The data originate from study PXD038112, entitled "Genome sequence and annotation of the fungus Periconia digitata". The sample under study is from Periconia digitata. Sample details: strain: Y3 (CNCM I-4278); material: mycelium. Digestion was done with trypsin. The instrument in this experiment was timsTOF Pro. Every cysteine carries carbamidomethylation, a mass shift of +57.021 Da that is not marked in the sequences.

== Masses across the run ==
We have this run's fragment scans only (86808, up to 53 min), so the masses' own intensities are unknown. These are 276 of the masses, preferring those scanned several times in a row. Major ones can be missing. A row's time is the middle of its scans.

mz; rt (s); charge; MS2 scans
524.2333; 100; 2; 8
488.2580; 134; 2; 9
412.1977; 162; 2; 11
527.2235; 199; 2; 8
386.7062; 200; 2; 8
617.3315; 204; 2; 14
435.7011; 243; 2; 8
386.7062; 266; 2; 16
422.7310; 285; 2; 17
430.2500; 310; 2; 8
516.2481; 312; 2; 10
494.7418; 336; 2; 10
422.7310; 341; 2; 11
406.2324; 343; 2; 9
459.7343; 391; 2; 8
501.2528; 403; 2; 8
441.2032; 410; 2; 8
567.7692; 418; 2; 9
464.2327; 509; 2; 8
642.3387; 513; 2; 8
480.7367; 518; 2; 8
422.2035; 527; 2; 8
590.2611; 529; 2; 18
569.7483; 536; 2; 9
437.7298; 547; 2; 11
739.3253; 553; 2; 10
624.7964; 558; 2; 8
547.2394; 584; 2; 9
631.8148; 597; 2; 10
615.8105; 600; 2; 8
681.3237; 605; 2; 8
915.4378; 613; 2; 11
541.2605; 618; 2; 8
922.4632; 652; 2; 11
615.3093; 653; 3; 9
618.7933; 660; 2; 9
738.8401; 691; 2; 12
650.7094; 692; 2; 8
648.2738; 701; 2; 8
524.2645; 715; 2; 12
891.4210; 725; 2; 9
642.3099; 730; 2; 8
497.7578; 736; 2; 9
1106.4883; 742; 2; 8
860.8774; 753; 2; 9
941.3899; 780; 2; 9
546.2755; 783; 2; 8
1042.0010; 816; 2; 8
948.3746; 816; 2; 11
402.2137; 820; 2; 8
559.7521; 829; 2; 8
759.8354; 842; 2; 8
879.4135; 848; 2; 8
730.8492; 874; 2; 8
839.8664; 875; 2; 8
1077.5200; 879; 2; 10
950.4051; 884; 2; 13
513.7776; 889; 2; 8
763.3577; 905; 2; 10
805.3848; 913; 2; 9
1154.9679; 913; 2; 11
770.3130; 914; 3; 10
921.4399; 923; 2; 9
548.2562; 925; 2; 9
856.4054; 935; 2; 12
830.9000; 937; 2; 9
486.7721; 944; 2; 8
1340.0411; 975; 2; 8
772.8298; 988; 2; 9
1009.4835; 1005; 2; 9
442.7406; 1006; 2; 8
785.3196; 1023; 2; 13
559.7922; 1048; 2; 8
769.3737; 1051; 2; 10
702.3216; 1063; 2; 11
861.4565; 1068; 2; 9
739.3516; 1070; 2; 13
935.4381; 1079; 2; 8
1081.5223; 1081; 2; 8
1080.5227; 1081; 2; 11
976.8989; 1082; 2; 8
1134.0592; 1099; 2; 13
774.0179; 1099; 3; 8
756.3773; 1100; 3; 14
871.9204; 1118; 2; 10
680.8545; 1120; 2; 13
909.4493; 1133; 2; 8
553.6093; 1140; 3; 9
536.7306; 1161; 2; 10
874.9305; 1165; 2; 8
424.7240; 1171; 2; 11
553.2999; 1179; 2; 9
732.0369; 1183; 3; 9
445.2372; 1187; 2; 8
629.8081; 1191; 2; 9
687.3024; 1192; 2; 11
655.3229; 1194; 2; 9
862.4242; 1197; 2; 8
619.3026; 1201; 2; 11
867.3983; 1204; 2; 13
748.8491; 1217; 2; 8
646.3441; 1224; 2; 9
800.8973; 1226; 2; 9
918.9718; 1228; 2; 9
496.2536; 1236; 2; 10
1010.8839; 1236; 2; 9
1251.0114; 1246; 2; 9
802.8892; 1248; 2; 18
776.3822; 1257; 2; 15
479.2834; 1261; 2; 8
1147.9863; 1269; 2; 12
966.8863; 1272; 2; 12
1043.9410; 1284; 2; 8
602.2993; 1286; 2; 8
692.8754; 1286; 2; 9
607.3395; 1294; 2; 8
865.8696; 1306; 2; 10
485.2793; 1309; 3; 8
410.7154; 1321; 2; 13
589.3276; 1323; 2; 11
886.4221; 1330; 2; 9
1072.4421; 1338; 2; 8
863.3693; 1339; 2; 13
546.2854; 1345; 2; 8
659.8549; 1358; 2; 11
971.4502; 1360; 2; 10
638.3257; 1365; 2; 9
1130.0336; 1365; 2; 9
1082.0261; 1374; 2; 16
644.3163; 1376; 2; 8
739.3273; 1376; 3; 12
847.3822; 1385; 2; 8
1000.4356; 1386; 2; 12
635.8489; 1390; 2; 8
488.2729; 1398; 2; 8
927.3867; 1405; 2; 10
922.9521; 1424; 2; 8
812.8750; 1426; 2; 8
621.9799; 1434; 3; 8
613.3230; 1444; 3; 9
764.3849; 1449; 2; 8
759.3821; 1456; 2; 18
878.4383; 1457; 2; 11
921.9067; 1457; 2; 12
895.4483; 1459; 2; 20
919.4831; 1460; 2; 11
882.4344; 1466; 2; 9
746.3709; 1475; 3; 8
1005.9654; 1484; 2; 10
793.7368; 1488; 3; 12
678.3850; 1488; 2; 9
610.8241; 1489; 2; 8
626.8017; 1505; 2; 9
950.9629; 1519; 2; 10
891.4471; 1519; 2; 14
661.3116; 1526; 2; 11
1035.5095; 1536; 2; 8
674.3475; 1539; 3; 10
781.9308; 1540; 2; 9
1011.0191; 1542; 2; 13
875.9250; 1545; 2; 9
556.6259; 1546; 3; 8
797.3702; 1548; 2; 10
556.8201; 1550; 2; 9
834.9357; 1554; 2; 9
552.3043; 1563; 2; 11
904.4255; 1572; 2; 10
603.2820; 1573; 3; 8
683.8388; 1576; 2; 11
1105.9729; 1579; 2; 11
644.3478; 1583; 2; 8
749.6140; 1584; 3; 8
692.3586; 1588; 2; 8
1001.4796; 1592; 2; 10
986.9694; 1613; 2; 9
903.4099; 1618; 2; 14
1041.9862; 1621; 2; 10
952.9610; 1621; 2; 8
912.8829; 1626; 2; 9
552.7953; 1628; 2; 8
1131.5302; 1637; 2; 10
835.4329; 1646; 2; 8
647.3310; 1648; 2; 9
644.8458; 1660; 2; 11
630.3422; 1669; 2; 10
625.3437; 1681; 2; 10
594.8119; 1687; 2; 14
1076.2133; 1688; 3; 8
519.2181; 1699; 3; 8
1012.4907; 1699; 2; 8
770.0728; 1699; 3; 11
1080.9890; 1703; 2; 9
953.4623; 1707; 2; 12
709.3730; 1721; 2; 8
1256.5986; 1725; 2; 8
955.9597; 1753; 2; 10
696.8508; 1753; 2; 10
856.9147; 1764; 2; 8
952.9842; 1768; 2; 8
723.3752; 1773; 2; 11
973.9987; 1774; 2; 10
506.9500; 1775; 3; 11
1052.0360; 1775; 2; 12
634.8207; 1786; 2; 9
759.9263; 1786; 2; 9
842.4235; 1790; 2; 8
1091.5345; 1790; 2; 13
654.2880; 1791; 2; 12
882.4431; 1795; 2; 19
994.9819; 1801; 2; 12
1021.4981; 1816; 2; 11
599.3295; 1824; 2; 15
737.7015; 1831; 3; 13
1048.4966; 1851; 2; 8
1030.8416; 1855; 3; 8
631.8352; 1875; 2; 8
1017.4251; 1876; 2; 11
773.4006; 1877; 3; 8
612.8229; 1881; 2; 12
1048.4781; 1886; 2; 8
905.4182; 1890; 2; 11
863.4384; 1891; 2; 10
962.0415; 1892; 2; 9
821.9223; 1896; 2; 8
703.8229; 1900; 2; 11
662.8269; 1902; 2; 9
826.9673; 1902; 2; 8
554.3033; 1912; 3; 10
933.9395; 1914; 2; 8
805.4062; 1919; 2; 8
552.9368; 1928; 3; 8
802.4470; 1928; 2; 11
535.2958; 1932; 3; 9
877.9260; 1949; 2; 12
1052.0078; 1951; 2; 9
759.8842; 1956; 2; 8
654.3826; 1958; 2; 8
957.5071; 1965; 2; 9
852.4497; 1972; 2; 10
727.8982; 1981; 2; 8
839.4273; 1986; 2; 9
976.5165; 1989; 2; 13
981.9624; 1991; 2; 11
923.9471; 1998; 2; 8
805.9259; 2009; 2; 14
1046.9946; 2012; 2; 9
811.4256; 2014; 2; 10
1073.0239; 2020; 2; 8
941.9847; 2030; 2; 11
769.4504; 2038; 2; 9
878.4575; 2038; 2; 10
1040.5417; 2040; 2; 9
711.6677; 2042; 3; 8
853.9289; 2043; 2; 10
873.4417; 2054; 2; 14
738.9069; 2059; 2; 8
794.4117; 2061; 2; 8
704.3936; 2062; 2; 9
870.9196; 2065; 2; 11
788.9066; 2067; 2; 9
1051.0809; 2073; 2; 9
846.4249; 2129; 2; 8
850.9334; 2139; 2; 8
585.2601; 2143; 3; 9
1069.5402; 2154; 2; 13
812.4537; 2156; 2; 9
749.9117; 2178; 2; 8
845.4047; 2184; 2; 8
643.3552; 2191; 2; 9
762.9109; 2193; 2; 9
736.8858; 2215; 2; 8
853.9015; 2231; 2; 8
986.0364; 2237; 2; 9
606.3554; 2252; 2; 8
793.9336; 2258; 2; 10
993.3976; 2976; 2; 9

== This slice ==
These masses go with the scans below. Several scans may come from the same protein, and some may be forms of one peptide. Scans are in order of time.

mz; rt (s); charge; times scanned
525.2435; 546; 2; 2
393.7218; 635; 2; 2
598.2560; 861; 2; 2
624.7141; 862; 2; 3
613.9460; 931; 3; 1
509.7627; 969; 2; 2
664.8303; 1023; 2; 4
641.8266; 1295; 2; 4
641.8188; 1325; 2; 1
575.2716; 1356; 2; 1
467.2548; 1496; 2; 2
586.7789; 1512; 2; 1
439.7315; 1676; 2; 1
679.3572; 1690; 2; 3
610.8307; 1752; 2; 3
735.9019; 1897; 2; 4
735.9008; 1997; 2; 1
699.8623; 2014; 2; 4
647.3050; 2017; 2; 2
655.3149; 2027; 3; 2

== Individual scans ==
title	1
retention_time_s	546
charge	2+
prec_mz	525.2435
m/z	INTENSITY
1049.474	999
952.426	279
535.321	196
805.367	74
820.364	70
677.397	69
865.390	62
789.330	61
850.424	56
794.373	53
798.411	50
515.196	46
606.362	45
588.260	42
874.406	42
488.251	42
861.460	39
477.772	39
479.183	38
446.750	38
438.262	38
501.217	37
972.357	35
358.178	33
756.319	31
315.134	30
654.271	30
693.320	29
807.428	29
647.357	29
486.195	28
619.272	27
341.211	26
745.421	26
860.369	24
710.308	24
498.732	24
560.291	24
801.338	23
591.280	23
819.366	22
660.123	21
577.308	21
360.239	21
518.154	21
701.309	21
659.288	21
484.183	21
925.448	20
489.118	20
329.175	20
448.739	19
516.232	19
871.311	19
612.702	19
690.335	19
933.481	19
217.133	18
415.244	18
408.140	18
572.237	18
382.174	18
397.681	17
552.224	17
Likeliest peptide: PSATGSSWEK (high, 99%)
Protein: 26S proteasome regulatory subunit 7 homolog (PDIGIT_LOCUS4558, A0A9W4U9Z1)
Peak labels: 397.681: y7^2, 501.217: b6, 516.232: parent-H2O^2, 588.260: b7, 619.272: y5-NH3, 693.320: y6, 756.319: b8-H2O, 794.373: y7, 865.390: y8, 952.426: y9

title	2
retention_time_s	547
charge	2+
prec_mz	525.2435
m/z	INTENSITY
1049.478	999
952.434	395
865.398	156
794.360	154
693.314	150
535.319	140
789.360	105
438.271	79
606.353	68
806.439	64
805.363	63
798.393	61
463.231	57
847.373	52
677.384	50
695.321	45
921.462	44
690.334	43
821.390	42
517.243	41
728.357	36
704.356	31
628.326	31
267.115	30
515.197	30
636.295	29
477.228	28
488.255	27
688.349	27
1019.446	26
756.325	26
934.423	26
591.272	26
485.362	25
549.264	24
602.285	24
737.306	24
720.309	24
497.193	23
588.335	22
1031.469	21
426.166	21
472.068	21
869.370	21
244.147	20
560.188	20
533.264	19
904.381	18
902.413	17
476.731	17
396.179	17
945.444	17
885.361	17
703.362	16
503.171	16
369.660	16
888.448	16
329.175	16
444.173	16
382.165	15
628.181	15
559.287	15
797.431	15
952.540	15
The same precursor as scan 1 and at about the same time. Recurring here: scan 1's y6, y7, y8 and y9.
Likeliest peptide: PSATGSSWEK (high, 99%)
Protein: 26S proteasome regulatory subunit 7 homolog (PDIGIT_LOCUS4558, A0A9W4U9Z1)
Peak labels: 396.179: b5-H2O, 549.264: y4, 636.295: y5, 693.314: y6, 756.325: b8-H2O, 794.360: y7, 865.398: y8, 885.361: b9-H2O, 934.423: y9-H2O, 952.434: y9, 1049.478: parent

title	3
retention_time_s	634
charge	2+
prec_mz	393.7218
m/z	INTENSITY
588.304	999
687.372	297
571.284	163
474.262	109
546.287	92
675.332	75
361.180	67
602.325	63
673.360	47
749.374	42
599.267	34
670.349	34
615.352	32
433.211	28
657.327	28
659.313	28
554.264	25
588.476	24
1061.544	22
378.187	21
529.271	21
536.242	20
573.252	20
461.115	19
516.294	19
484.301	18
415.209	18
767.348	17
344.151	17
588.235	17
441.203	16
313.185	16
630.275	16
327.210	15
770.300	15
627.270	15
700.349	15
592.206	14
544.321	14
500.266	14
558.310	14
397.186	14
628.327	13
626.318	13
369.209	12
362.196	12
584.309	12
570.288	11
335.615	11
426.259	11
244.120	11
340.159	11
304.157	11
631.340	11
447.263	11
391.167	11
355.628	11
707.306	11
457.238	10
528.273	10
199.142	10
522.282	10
Likeliest peptide: VVNLGER (high, 99%)
Protein: 26S proteasome regulatory subunit 7 homolog (PDIGIT_LOCUS4558, A0A9W4U9Z1)
Peak labels: 199.142: b2, 304.157: y2, 313.185: b3, 344.151: y3-NH3, 361.180: y3, 457.238: y4-NH3, 474.262: y4, 570.288: y5-H2O, 588.304: y5, 670.349: y6-NH3, 687.372: y6

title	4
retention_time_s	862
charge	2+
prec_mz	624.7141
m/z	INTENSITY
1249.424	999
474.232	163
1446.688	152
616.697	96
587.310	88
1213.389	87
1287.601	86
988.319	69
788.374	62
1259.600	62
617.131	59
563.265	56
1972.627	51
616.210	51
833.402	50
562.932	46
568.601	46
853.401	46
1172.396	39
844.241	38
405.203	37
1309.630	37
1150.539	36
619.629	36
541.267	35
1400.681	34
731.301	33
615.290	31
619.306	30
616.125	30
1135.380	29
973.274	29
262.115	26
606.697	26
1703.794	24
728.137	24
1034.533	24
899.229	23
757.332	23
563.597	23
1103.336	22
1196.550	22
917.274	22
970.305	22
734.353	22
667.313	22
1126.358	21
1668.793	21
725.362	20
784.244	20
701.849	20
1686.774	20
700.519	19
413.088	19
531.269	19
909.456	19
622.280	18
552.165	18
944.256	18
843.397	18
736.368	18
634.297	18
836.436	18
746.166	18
Likeliest peptide: NFADDEVEEK with an iron(III) ion in place of three protons (+52.911 Da) (unlocalised) (very low, 30%)
Protein: 26S proteasome regulatory subunit 7 homolog (PDIGIT_LOCUS4558, A0A9W4U9Z1), if the peptide is right
Peak labels: 262.115: b2, 405.203: y3, 615.290: y5-H2O, 616.125: b5, 616.210: parent-NH3^2, 728.137: b6-NH3, 731.301: y6-NH3, 844.241: b7, 970.305: y8-NH3, 973.274: b8

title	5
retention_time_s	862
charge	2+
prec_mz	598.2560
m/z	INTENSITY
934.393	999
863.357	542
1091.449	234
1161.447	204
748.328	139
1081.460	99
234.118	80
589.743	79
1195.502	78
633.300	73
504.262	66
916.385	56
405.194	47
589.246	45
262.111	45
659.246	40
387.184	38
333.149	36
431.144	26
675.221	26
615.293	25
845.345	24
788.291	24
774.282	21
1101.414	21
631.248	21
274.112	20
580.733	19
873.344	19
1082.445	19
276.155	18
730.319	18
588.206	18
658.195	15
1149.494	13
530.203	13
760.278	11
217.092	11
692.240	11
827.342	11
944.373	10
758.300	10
Likeliest peptide: NFADDEVEEK (high, 99%)
Protein: 26S proteasome regulatory subunit 7 homolog (PDIGIT_LOCUS4558, A0A9W4U9Z1)
Peak labels: 234.118: a2, 276.155: y2, 333.149: b3, 387.184: y3-H2O, 405.194: y3, 504.262: y4, 589.246: parent-H2O^2, 589.743: parent-NH3^2, 615.293: y5-H2O, 633.300: y5, 675.221: b6-NH3, 692.240: b6, 730.319: y6-H2O, 748.328: y6, 774.282: b7-NH3, 845.345: y7-H2O, 863.357: y7, 916.385: y8-H2O, 934.393: y8, 1081.460: y9, 1195.502: parent

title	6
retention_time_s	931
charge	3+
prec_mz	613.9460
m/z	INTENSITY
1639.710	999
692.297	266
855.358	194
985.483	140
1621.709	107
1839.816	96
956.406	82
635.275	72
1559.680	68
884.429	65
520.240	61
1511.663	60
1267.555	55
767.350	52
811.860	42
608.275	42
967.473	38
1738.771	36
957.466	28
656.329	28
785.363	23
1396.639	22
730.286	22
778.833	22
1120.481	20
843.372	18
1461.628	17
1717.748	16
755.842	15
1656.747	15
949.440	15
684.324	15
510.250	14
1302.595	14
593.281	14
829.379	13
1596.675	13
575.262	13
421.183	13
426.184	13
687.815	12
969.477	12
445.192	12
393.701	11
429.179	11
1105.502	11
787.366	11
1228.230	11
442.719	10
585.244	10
Likeliest peptide: TVEDKPDVTYGDVGGCK (high, 99%)
Protein: 26S proteasome regulatory subunit 7 homolog (PDIGIT_LOCUS4558, A0A9W4U9Z1)
Peak labels: 421.183: y4, 442.719: b8^2, 445.192: b4, 608.275: parent-NH3^3, 635.275: y6, 692.297: y7, 755.842: y14^2, 767.350: b15^2, 785.363: b7, 855.358: y8, 884.429: b8, 956.406: y9, 967.473: b9-H2O, 985.483: b9, 1267.555: y12, 1621.709: y15-H2O, 1639.710: y15, 1738.771: y16

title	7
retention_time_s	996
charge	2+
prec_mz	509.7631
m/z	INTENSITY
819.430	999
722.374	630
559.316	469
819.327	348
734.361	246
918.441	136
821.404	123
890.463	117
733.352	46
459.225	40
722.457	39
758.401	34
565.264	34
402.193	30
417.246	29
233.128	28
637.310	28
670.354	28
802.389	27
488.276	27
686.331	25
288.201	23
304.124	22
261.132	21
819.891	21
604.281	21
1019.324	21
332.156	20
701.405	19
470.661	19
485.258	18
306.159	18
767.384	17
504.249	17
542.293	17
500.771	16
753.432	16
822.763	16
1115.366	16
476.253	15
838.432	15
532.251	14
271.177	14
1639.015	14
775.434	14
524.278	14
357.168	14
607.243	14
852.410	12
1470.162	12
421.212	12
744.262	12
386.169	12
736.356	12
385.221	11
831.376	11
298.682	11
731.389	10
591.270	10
Likeliest peptide: GAAPYAAELR (high, 99%)
Protein: 26S proteasome regulatory subunit 7 homolog (PDIGIT_LOCUS4558, A0A9W4U9Z1)
Peak labels: 271.177: y2-NH3, 288.201: y2, 332.156: int APY, 417.246: y3, 488.276: y4, 500.771: parent-H2O^2, 542.293: y5-NH3, 559.316: y5, 722.374: y6, 802.389: y7-NH3, 819.430: y7, 890.463: y8

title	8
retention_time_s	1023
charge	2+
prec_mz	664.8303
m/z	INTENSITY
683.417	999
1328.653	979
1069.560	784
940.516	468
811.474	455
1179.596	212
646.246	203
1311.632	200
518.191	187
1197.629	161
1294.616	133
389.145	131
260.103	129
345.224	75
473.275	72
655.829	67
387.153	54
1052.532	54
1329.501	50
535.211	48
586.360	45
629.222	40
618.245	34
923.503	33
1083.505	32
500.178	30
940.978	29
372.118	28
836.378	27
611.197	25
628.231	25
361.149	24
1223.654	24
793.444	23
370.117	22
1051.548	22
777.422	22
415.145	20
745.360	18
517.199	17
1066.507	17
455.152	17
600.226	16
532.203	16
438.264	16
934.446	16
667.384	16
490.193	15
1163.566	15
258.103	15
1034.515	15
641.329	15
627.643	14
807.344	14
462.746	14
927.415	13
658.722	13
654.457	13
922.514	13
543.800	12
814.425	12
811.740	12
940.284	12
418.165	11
Likeliest peptide: MQEEQPLQVAR (high, 99%)
Protein: 26S proteasome regulatory subunit 7 homolog (PDIGIT_LOCUS4558, A0A9W4U9Z1)
Peak labels: 260.103: b2, 345.224: y3, 361.149: a3, 372.118: b3-NH3, 389.145: b3, 473.275: y4, 490.193: a4, 500.178: b4-H2O, 518.191: b4, 586.360: y5, 628.231: b5-H2O, 629.222: b5-NH3, 646.246: b5, 655.829: parent-H2O^2, 683.417: y6, 811.474: y7, 922.514: y8-H2O, 923.503: y8-NH3, 940.516: y8, 1051.548: y9-H2O, 1052.532: y9-NH3, 1066.507: b9-NH3, 1069.560: y9, 1083.505: b9, 1179.596: y10-H2O, 1197.629: y10, 1328.653: parent

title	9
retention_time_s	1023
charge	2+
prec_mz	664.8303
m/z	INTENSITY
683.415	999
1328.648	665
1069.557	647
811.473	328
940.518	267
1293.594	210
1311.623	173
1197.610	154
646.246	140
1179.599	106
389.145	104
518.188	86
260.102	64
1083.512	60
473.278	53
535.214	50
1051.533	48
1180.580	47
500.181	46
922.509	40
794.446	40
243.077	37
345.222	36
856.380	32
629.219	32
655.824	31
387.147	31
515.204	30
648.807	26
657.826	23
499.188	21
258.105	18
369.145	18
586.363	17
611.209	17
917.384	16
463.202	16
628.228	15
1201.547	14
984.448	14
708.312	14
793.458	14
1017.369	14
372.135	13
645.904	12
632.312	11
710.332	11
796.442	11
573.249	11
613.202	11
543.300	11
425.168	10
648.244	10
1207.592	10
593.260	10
Same precursor as scan 8 and at about the same time. The peaks in common include that scan's y3, y4, y5, y6, y7, y8, y9 and y10.
Likeliest peptide: MQEEQPLQVAR (high, 99%)
Protein: 26S proteasome regulatory subunit 7 homolog (PDIGIT_LOCUS4558, A0A9W4U9Z1)
Peak labels: 243.077: b2-NH3, 258.105: int QE, 260.102: b2, 345.222: y3, 387.147: int QEE, 389.145: b3, 473.278: y4, 500.181: b4-H2O, 515.204: int QEEQ, 518.188: b4, 586.363: y5, 629.219: b5-NH3, 646.246: b5, 655.824: parent-H2O^2, 683.415: y6, 794.446: y7-NH3, 811.473: y7, 856.380: b7, 922.509: y8-H2O, 940.518: y8, 1069.557: y9, 1083.512: b9, 1179.599: y10-H2O, 1180.580: y10-NH3, 1197.610: y10, 1328.648: parent

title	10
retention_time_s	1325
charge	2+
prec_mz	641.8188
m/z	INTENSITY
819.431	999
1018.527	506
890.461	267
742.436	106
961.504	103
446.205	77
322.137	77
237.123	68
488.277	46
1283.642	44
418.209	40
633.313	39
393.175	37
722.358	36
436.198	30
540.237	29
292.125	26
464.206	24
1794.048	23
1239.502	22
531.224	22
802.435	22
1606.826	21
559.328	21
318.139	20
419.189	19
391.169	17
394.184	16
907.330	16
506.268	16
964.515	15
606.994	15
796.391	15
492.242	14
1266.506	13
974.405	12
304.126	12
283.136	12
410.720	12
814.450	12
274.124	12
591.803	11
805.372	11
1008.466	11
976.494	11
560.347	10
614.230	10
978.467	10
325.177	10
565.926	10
Compared with scan 7, this peptide measures about 264.11 Da heavier. Recurring here: scan 7's y4, y7 and y8.
Likeliest peptide: TYGAAPYAAELR (high, 99%)
Protein: 26S proteasome regulatory subunit 7 homolog (PDIGIT_LOCUS4558, A0A9W4U9Z1)
Peak labels: 237.123: a2, 292.125: int YGA, 304.126: b3-H2O, 322.137: b3, 393.175: b4, 446.205: b5-H2O, 464.206: b5, 488.277: y4, 633.313: parent-NH3^2, 819.431: y7, 890.461: y8, 961.504: y9, 1018.527: y10

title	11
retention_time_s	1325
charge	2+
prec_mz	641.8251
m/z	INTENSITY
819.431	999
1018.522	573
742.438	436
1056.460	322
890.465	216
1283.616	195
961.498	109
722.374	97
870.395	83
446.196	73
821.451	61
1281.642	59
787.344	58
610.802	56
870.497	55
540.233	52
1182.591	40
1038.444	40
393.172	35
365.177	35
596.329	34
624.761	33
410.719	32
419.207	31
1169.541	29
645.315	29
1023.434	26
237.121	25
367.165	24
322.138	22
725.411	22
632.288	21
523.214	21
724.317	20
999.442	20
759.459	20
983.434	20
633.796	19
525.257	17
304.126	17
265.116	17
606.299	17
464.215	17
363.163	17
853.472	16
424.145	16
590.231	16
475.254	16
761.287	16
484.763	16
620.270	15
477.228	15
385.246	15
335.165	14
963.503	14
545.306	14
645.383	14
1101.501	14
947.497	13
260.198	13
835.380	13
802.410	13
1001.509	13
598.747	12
The same precursor as scan 10 and at about the same time. The peaks in common include that scan's b3, b4, b5, y7, y8, y9 and y10.
Likeliest peptide: TYGAAPYAAELR (high, 99%)
Protein: 26S proteasome regulatory subunit 7 homolog (PDIGIT_LOCUS4558, A0A9W4U9Z1)
Peak labels: 237.121: a2, 265.116: b2, 304.126: b3-H2O, 322.138: b3, 363.163: int YGAA, 365.177: a4, 393.172: b4, 446.196: b5-H2O, 464.215: b5, 645.315: int PYAAEL, 722.374: y6, 724.317: b7, 802.410: y7-NH3, 819.431: y7, 890.465: y8, 961.498: y9, 1001.509: y10-NH3, 1018.522: y10

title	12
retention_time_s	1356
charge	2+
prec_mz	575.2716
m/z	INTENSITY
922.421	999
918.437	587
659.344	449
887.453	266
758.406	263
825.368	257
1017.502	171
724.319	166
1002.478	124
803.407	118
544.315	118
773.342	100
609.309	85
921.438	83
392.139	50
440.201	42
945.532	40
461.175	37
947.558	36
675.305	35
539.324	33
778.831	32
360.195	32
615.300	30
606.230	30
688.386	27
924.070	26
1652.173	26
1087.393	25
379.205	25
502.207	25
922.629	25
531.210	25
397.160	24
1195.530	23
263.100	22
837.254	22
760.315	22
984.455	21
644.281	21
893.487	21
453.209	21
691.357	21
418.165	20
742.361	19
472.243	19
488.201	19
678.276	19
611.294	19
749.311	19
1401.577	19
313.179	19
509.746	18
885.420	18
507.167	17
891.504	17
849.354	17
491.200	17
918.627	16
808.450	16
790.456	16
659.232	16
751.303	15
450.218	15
Likeliest peptide: FDEVDAIGGAR (high, 99%)
Protein: 26S proteasome regulatory subunit 7 homolog (PDIGIT_LOCUS4558, A0A9W4U9Z1)
Peak labels: 263.100: b2, 360.195: y4, 392.139: b3, 491.200: b4, 544.315: y6, 606.230: b5, 659.344: y7, 758.406: y8, 887.453: y9, 984.455: y10-H2O, 1002.478: y10

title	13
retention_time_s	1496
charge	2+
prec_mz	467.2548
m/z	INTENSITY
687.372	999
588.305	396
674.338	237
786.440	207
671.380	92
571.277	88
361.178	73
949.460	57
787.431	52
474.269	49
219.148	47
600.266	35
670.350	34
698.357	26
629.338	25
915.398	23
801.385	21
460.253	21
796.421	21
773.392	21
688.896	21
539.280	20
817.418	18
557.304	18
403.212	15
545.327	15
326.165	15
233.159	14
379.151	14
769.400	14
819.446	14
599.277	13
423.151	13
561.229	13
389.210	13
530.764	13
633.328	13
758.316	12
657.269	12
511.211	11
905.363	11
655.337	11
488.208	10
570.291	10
Against scan 3, this peptide measures about 147.07 Da heavier. Recurring here: that scan's y3, y4, y5 and y6. Moved by the same mass: scan 3's b3 to 460.253 (b4 here).
Likeliest peptide: FVVNLGER (high, 99%)
Protein: 26S proteasome regulatory subunit 7 homolog (PDIGIT_LOCUS4558, A0A9W4U9Z1)
Peak labels: 219.148: a2, 361.178: y3, 460.253: b4, 474.269: y4, 570.291: y5-H2O, 571.277: y5-NH3, 588.305: y5, 670.350: y6-NH3, 687.372: y6, 786.440: y7

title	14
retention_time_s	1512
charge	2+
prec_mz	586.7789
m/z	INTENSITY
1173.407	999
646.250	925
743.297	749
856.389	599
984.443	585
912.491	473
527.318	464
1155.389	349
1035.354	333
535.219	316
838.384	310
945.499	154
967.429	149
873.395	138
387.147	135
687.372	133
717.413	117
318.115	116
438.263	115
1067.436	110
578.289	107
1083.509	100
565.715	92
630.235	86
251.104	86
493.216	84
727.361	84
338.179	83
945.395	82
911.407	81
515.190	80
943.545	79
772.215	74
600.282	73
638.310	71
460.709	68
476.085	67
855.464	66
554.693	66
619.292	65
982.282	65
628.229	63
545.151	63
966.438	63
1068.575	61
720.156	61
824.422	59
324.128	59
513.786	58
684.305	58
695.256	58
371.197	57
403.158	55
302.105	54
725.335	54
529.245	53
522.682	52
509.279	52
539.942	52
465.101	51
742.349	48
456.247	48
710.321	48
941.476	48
Relative to scan 8, the neutral mass is about 156.10 Da lighter. Recurring here: scan 8's b5 and b9. Moved by the same mass: scan 8's y6 to 527.318 (y5 here).
Likeliest peptide: MQEEQPLQVA (fairly high, 95%)
Protein: 26S proteasome regulatory subunit 7 homolog (PDIGIT_LOCUS4558, A0A9W4U9Z1)
Peak labels: 387.147: int QEE, 527.318: y5, 628.229: b5-H2O, 646.250: b5, 743.297: b6, 838.384: b7-H2O, 856.389: b7, 966.438: b8-H2O, 967.429: b8-NH3, 984.443: b8, 1083.509: b9

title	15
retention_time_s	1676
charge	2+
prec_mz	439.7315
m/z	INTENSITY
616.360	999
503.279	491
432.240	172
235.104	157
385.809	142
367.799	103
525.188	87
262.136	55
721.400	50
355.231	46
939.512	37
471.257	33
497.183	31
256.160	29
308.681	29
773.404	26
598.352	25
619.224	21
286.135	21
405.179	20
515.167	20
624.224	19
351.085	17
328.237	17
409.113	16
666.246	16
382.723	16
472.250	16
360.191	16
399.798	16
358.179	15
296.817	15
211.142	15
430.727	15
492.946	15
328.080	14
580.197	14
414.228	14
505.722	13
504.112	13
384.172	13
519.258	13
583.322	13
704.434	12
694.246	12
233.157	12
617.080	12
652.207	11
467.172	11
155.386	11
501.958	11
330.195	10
Likeliest peptide: DFLAAVDK (high, 99%)
Protein: 26S proteasome regulatory subunit 7 homolog (PDIGIT_LOCUS4558, A0A9W4U9Z1)
Peak labels: 235.104: a2, 256.160: int LAA, 262.136: y2, 286.135: int AVD, 308.681: y6^2, 355.231: int LAAV, 414.228: y4-H2O, 430.727: parent-H2O^2, 432.240: y4, 503.279: y5, 598.352: y6-H2O, 616.360: y6

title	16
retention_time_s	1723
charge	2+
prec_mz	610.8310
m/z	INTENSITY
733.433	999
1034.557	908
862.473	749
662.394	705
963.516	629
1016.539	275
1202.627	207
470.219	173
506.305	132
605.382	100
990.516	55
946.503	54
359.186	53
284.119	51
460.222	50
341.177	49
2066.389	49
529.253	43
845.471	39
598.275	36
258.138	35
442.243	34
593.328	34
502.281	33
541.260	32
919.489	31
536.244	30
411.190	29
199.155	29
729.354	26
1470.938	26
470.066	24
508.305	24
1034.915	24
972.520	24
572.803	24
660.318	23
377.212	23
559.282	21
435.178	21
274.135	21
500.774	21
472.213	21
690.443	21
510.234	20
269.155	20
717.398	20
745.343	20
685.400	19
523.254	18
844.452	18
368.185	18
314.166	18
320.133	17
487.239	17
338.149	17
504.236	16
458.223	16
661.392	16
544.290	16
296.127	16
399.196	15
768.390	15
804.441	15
Likeliest peptide: SVATEAGVFAIR (high, 99%)
Protein: 26S proteasome regulatory subunit 7 homolog (PDIGIT_LOCUS4558, A0A9W4U9Z1)
Peak labels: 341.177: b4-H2O, 359.186: b4, 470.219: b5-H2O, 506.305: y4, 541.260: b6-H2O, 598.275: b7-H2O, 605.382: y5, 662.394: y6, 733.433: y7, 844.452: y8-H2O, 862.473: y8, 946.503: y9-NH3, 963.516: y9, 1016.539: y10-H2O, 1034.557: y10

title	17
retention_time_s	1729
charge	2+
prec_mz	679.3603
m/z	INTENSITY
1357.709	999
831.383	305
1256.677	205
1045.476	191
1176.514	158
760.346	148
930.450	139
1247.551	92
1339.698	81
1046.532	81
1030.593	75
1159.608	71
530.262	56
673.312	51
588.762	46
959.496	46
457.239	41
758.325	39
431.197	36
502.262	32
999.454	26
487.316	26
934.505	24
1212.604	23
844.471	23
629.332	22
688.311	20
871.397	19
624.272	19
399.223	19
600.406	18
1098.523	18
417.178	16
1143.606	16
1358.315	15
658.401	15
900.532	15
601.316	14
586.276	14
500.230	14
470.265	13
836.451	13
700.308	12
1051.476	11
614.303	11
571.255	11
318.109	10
Likeliest peptide: TPLSDEDIQVLK (high, 99%)
Protein: 26S proteasome regulatory subunit 7 homolog (PDIGIT_LOCUS4558, A0A9W4U9Z1)
Peak labels: 399.223: b4, 487.316: y4, 600.406: y5, 758.325: b7, 844.471: y7, 871.397: b8, 959.496: y8, 999.454: b9, 1046.532: y9, 1098.523: b10, 1159.608: y10, 1256.677: y11, 1357.709: parent

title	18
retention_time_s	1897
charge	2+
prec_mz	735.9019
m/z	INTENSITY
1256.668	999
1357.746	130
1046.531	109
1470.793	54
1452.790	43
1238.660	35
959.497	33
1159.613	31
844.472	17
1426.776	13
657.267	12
Against scan 17, the neutral mass is about 113.08 Da heavier. Shared peaks include scan 17's y7, y8, y9, y10 and y11.
Likeliest peptide: ITPLSDEDIQVLK (high, 99%)
Protein: 26S proteasome regulatory subunit 7 homolog (PDIGIT_LOCUS4558, A0A9W4U9Z1)
Peak labels: 657.267: int PLSDED, 844.472: y7, 959.497: y8, 1046.531: y9, 1159.613: y10, 1238.660: y11-H2O, 1256.668: y11, 1470.793: parent

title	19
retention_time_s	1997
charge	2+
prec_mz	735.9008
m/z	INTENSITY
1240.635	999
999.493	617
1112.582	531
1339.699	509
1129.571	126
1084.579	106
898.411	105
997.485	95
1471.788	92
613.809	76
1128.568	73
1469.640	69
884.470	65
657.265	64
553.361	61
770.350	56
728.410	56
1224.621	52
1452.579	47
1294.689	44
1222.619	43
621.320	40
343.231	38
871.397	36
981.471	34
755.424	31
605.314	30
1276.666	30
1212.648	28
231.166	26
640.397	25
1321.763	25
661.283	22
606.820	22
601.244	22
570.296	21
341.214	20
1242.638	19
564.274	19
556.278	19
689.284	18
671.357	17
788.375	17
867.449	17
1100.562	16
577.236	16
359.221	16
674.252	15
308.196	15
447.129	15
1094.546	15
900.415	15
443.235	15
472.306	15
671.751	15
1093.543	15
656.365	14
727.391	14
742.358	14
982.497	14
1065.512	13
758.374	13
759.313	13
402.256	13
Likeliest peptide: KITPLSDEDIQVL (high, 99%)
Protein: 26S proteasome regulatory subunit 7 homolog (PDIGIT_LOCUS4558, A0A9W4U9Z1)
Peak labels: 231.166: y2, 341.214: y3-H2O, 343.231: b3, 359.221: y3, 447.129: int SDED, 472.306: y4, 553.361: b5, 640.397: b6, 657.265: int PLSDED, 727.391: parent-NH3^2, 755.424: b7, 867.449: b8-NH3, 884.470: b8, 900.415: y8-H2O, 981.471: b9-H2O, 999.493: b9, 1084.579: a10, 1094.546: b10-H2O, 1112.582: b10, 1128.568: y10, 1222.619: b11-H2O, 1240.635: b11, 1339.699: b12

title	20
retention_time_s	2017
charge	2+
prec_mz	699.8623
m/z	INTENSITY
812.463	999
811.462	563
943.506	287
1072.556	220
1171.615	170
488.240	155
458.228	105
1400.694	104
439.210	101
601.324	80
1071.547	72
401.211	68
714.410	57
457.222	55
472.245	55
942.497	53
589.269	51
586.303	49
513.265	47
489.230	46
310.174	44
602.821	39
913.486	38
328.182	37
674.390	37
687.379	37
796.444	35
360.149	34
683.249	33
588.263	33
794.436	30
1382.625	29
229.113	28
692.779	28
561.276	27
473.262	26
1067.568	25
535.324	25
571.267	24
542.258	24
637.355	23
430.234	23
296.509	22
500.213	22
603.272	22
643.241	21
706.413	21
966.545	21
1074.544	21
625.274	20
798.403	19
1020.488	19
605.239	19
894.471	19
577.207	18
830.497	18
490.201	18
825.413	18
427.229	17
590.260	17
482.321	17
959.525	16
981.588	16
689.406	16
Likeliest peptide: EVVEMPLLSPER (high, 99%)
Protein: 26S proteasome regulatory subunit 7 homolog (PDIGIT_LOCUS4558, A0A9W4U9Z1)
Peak labels: 229.113: b2, 310.174: b3-H2O, 328.182: b3, 401.211: y3, 439.210: b4-H2O, 457.222: b4, 488.240: y4, 588.263: b5, 601.324: y5, 714.410: y6, 794.436: y7-NH3, 798.403: b7, 811.462: y7, 942.497: y8, 1071.547: y9

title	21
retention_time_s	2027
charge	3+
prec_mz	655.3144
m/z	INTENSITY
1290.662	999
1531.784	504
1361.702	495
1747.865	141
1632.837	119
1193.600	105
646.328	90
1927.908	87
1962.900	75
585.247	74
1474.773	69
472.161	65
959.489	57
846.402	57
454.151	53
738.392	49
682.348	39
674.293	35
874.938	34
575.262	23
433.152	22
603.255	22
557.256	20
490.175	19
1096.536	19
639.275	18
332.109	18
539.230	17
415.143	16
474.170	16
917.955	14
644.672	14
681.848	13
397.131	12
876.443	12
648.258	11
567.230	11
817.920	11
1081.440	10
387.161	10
Likeliest peptide: ESDTGLAPPHLWDIAADR (high, 99%)
Protein: 26S proteasome regulatory subunit 7 homolog (PDIGIT_LOCUS4558, A0A9W4U9Z1)
Peak labels: 332.109: b3, 415.143: b4-H2O, 433.152: b4, 472.161: b5-H2O, 490.175: b5, 575.262: a6, 585.247: b6-H2O, 603.255: b6, 674.293: b7, 846.402: y7, 917.955: y17^2, 959.489: y8, 1096.536: y9, 1193.600: y10, 1290.662: y11, 1361.702: y12, 1474.773: y13, 1531.784: y14, 1632.837: y15, 1747.865: y16

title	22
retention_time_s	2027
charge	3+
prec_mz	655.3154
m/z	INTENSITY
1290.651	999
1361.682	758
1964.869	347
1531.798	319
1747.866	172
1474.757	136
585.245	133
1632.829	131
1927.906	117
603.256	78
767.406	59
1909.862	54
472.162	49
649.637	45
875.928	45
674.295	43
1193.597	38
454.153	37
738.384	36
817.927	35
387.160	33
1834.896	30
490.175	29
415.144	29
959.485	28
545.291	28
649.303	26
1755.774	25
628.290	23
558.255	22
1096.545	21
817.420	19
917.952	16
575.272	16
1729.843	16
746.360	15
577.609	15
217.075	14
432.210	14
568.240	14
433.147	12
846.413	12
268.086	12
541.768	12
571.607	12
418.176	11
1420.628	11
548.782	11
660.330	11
The same precursor as scan 21 and at about the same time. Recurring here: that scan's y10, y11, y12, y13, y14, y15, y16 and y17^2.
Likeliest peptide: ESDTGLAPPHLWDIAADR (high, 99%)
Protein: 26S proteasome regulatory subunit 7 homolog (PDIGIT_LOCUS4558, A0A9W4U9Z1)
Peak labels: 415.144: b4-H2O, 432.210: y4, 433.147: b4, 472.162: b5-H2O, 490.175: b5, 545.291: y5, 548.782: y9^2, 585.245: b6-H2O, 603.256: b6, 649.303: parent-H2O^3, 649.637: parent-NH3^3, 660.330: y6, 674.295: b7, 746.360: int PPHLWD, 846.413: y7, 917.952: y17^2, 959.485: y8, 1096.545: y9, 1193.597: y10, 1290.651: y11, 1361.682: y12, 1474.757: y13, 1531.798: y14, 1632.829: y15, 1729.843: y16-H2O, 1747.866: y16, 1834.896: y17

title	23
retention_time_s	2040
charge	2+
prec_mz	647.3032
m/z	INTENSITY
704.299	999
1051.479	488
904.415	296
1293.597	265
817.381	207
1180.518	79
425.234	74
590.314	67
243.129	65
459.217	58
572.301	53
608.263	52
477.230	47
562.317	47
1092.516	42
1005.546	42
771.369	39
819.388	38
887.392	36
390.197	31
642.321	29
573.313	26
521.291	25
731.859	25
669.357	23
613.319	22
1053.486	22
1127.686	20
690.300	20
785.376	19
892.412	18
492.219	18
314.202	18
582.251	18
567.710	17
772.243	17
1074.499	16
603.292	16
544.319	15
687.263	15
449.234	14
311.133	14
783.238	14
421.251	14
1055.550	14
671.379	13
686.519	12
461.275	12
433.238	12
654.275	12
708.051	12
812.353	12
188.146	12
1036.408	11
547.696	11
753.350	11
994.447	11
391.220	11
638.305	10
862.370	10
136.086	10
Likeliest peptide: IEFSLPDMEGR (high, 99%)
Protein: 26S proteasome regulatory subunit 7 homolog (PDIGIT_LOCUS4558, A0A9W4U9Z1)
Peak labels: 243.129: b2, 390.197: b3, 449.234: a4, 459.217: b4-H2O, 477.230: b4, 492.219: y4, 562.317: a5, 572.301: b5-H2O, 582.251: y10-NH3^2, 590.314: b5, 638.305: parent-H2O^2, 669.357: b6-H2O, 704.299: y6, 817.381: y7, 887.392: y8-NH3, 904.415: y8, 1051.479: y9, 1180.518: y10, 1293.597: parent

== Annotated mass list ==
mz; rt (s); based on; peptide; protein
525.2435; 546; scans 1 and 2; PSATGSSWEK; 26S proteasome regulatory subunit 7 homolog (A0A9W4U9Z1)
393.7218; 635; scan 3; VVNLGER; 26S proteasome regulatory subunit 7 homolog (A0A9W4U9Z1)
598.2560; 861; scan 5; NFADDEVEEK; 26S proteasome regulatory subunit 7 homolog (A0A9W4U9Z1)
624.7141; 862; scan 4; NFADDEVEEK and an iron(III) ion in place of three protons (+52.911 Da), position not fixed by the fragments (only a guess); 26S proteasome regulatory subunit 7 homolog (A0A9W4U9Z1), if the peptide is right
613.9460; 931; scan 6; TVEDKPDVTYGDVGGCK; 26S proteasome regulatory subunit 7 homolog (A0A9W4U9Z1)
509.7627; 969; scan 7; GAAPYAAELR; 26S proteasome regulatory subunit 7 homolog (A0A9W4U9Z1)
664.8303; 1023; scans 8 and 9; MQEEQPLQVAR; 26S proteasome regulatory subunit 7 homolog (A0A9W4U9Z1)
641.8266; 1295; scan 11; TYGAAPYAAELR; 26S proteasome regulatory subunit 7 homolog (A0A9W4U9Z1)
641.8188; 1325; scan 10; TYGAAPYAAELR; 26S proteasome regulatory subunit 7 homolog (A0A9W4U9Z1)
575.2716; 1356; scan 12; FDEVDAIGGAR; 26S proteasome regulatory subunit 7 homolog (A0A9W4U9Z1)
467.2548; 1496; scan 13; FVVNLGER; 26S proteasome regulatory subunit 7 homolog (A0A9W4U9Z1)
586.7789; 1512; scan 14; MQEEQPLQVA; 26S proteasome regulatory subunit 7 homolog (A0A9W4U9Z1)
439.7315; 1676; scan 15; DFLAAVDK; 26S proteasome regulatory subunit 7 homolog (A0A9W4U9Z1)
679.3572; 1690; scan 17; TPLSDEDIQVLK; 26S proteasome regulatory subunit 7 homolog (A0A9W4U9Z1)
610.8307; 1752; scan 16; SVATEAGVFAIR; 26S proteasome regulatory subunit 7 homolog (A0A9W4U9Z1)
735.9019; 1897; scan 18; ITPLSDEDIQVLK; 26S proteasome regulatory subunit 7 homolog (A0A9W4U9Z1)
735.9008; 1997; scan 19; KITPLSDEDIQVL; 26S proteasome regulatory subunit 7 homolog (A0A9W4U9Z1)
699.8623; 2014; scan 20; EVVEMPLLSPER; 26S proteasome regulatory subunit 7 homolog (A0A9W4U9Z1)
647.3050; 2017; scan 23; IEFSLPDMEGR; 26S proteasome regulatory subunit 7 homolog (A0A9W4U9Z1)
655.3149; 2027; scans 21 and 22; ESDTGLAPPHLWDIAADR; 26S proteasome regulatory subunit 7 homolog (A0A9W4U9Z1)

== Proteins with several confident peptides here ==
- Scans 1, 2, 3, 5, 6, 7, 8, 9, 10, 11, 12, 13, 14, 15, 16, 17, 18, 19, 20, 21, 22 and 23: 18 peptides of 26S proteasome regulatory subunit 7 homolog (PDIGIT_LOCUS4558, A0A9W4U9Z1). These scans cover residues 2-11, 15-50, 71-88, 91-101, 127-134, 171-187, 195-206, 280-290, 347-357, 393-404 and 414-421 of its 439 residues. Scan 4 may belong here too.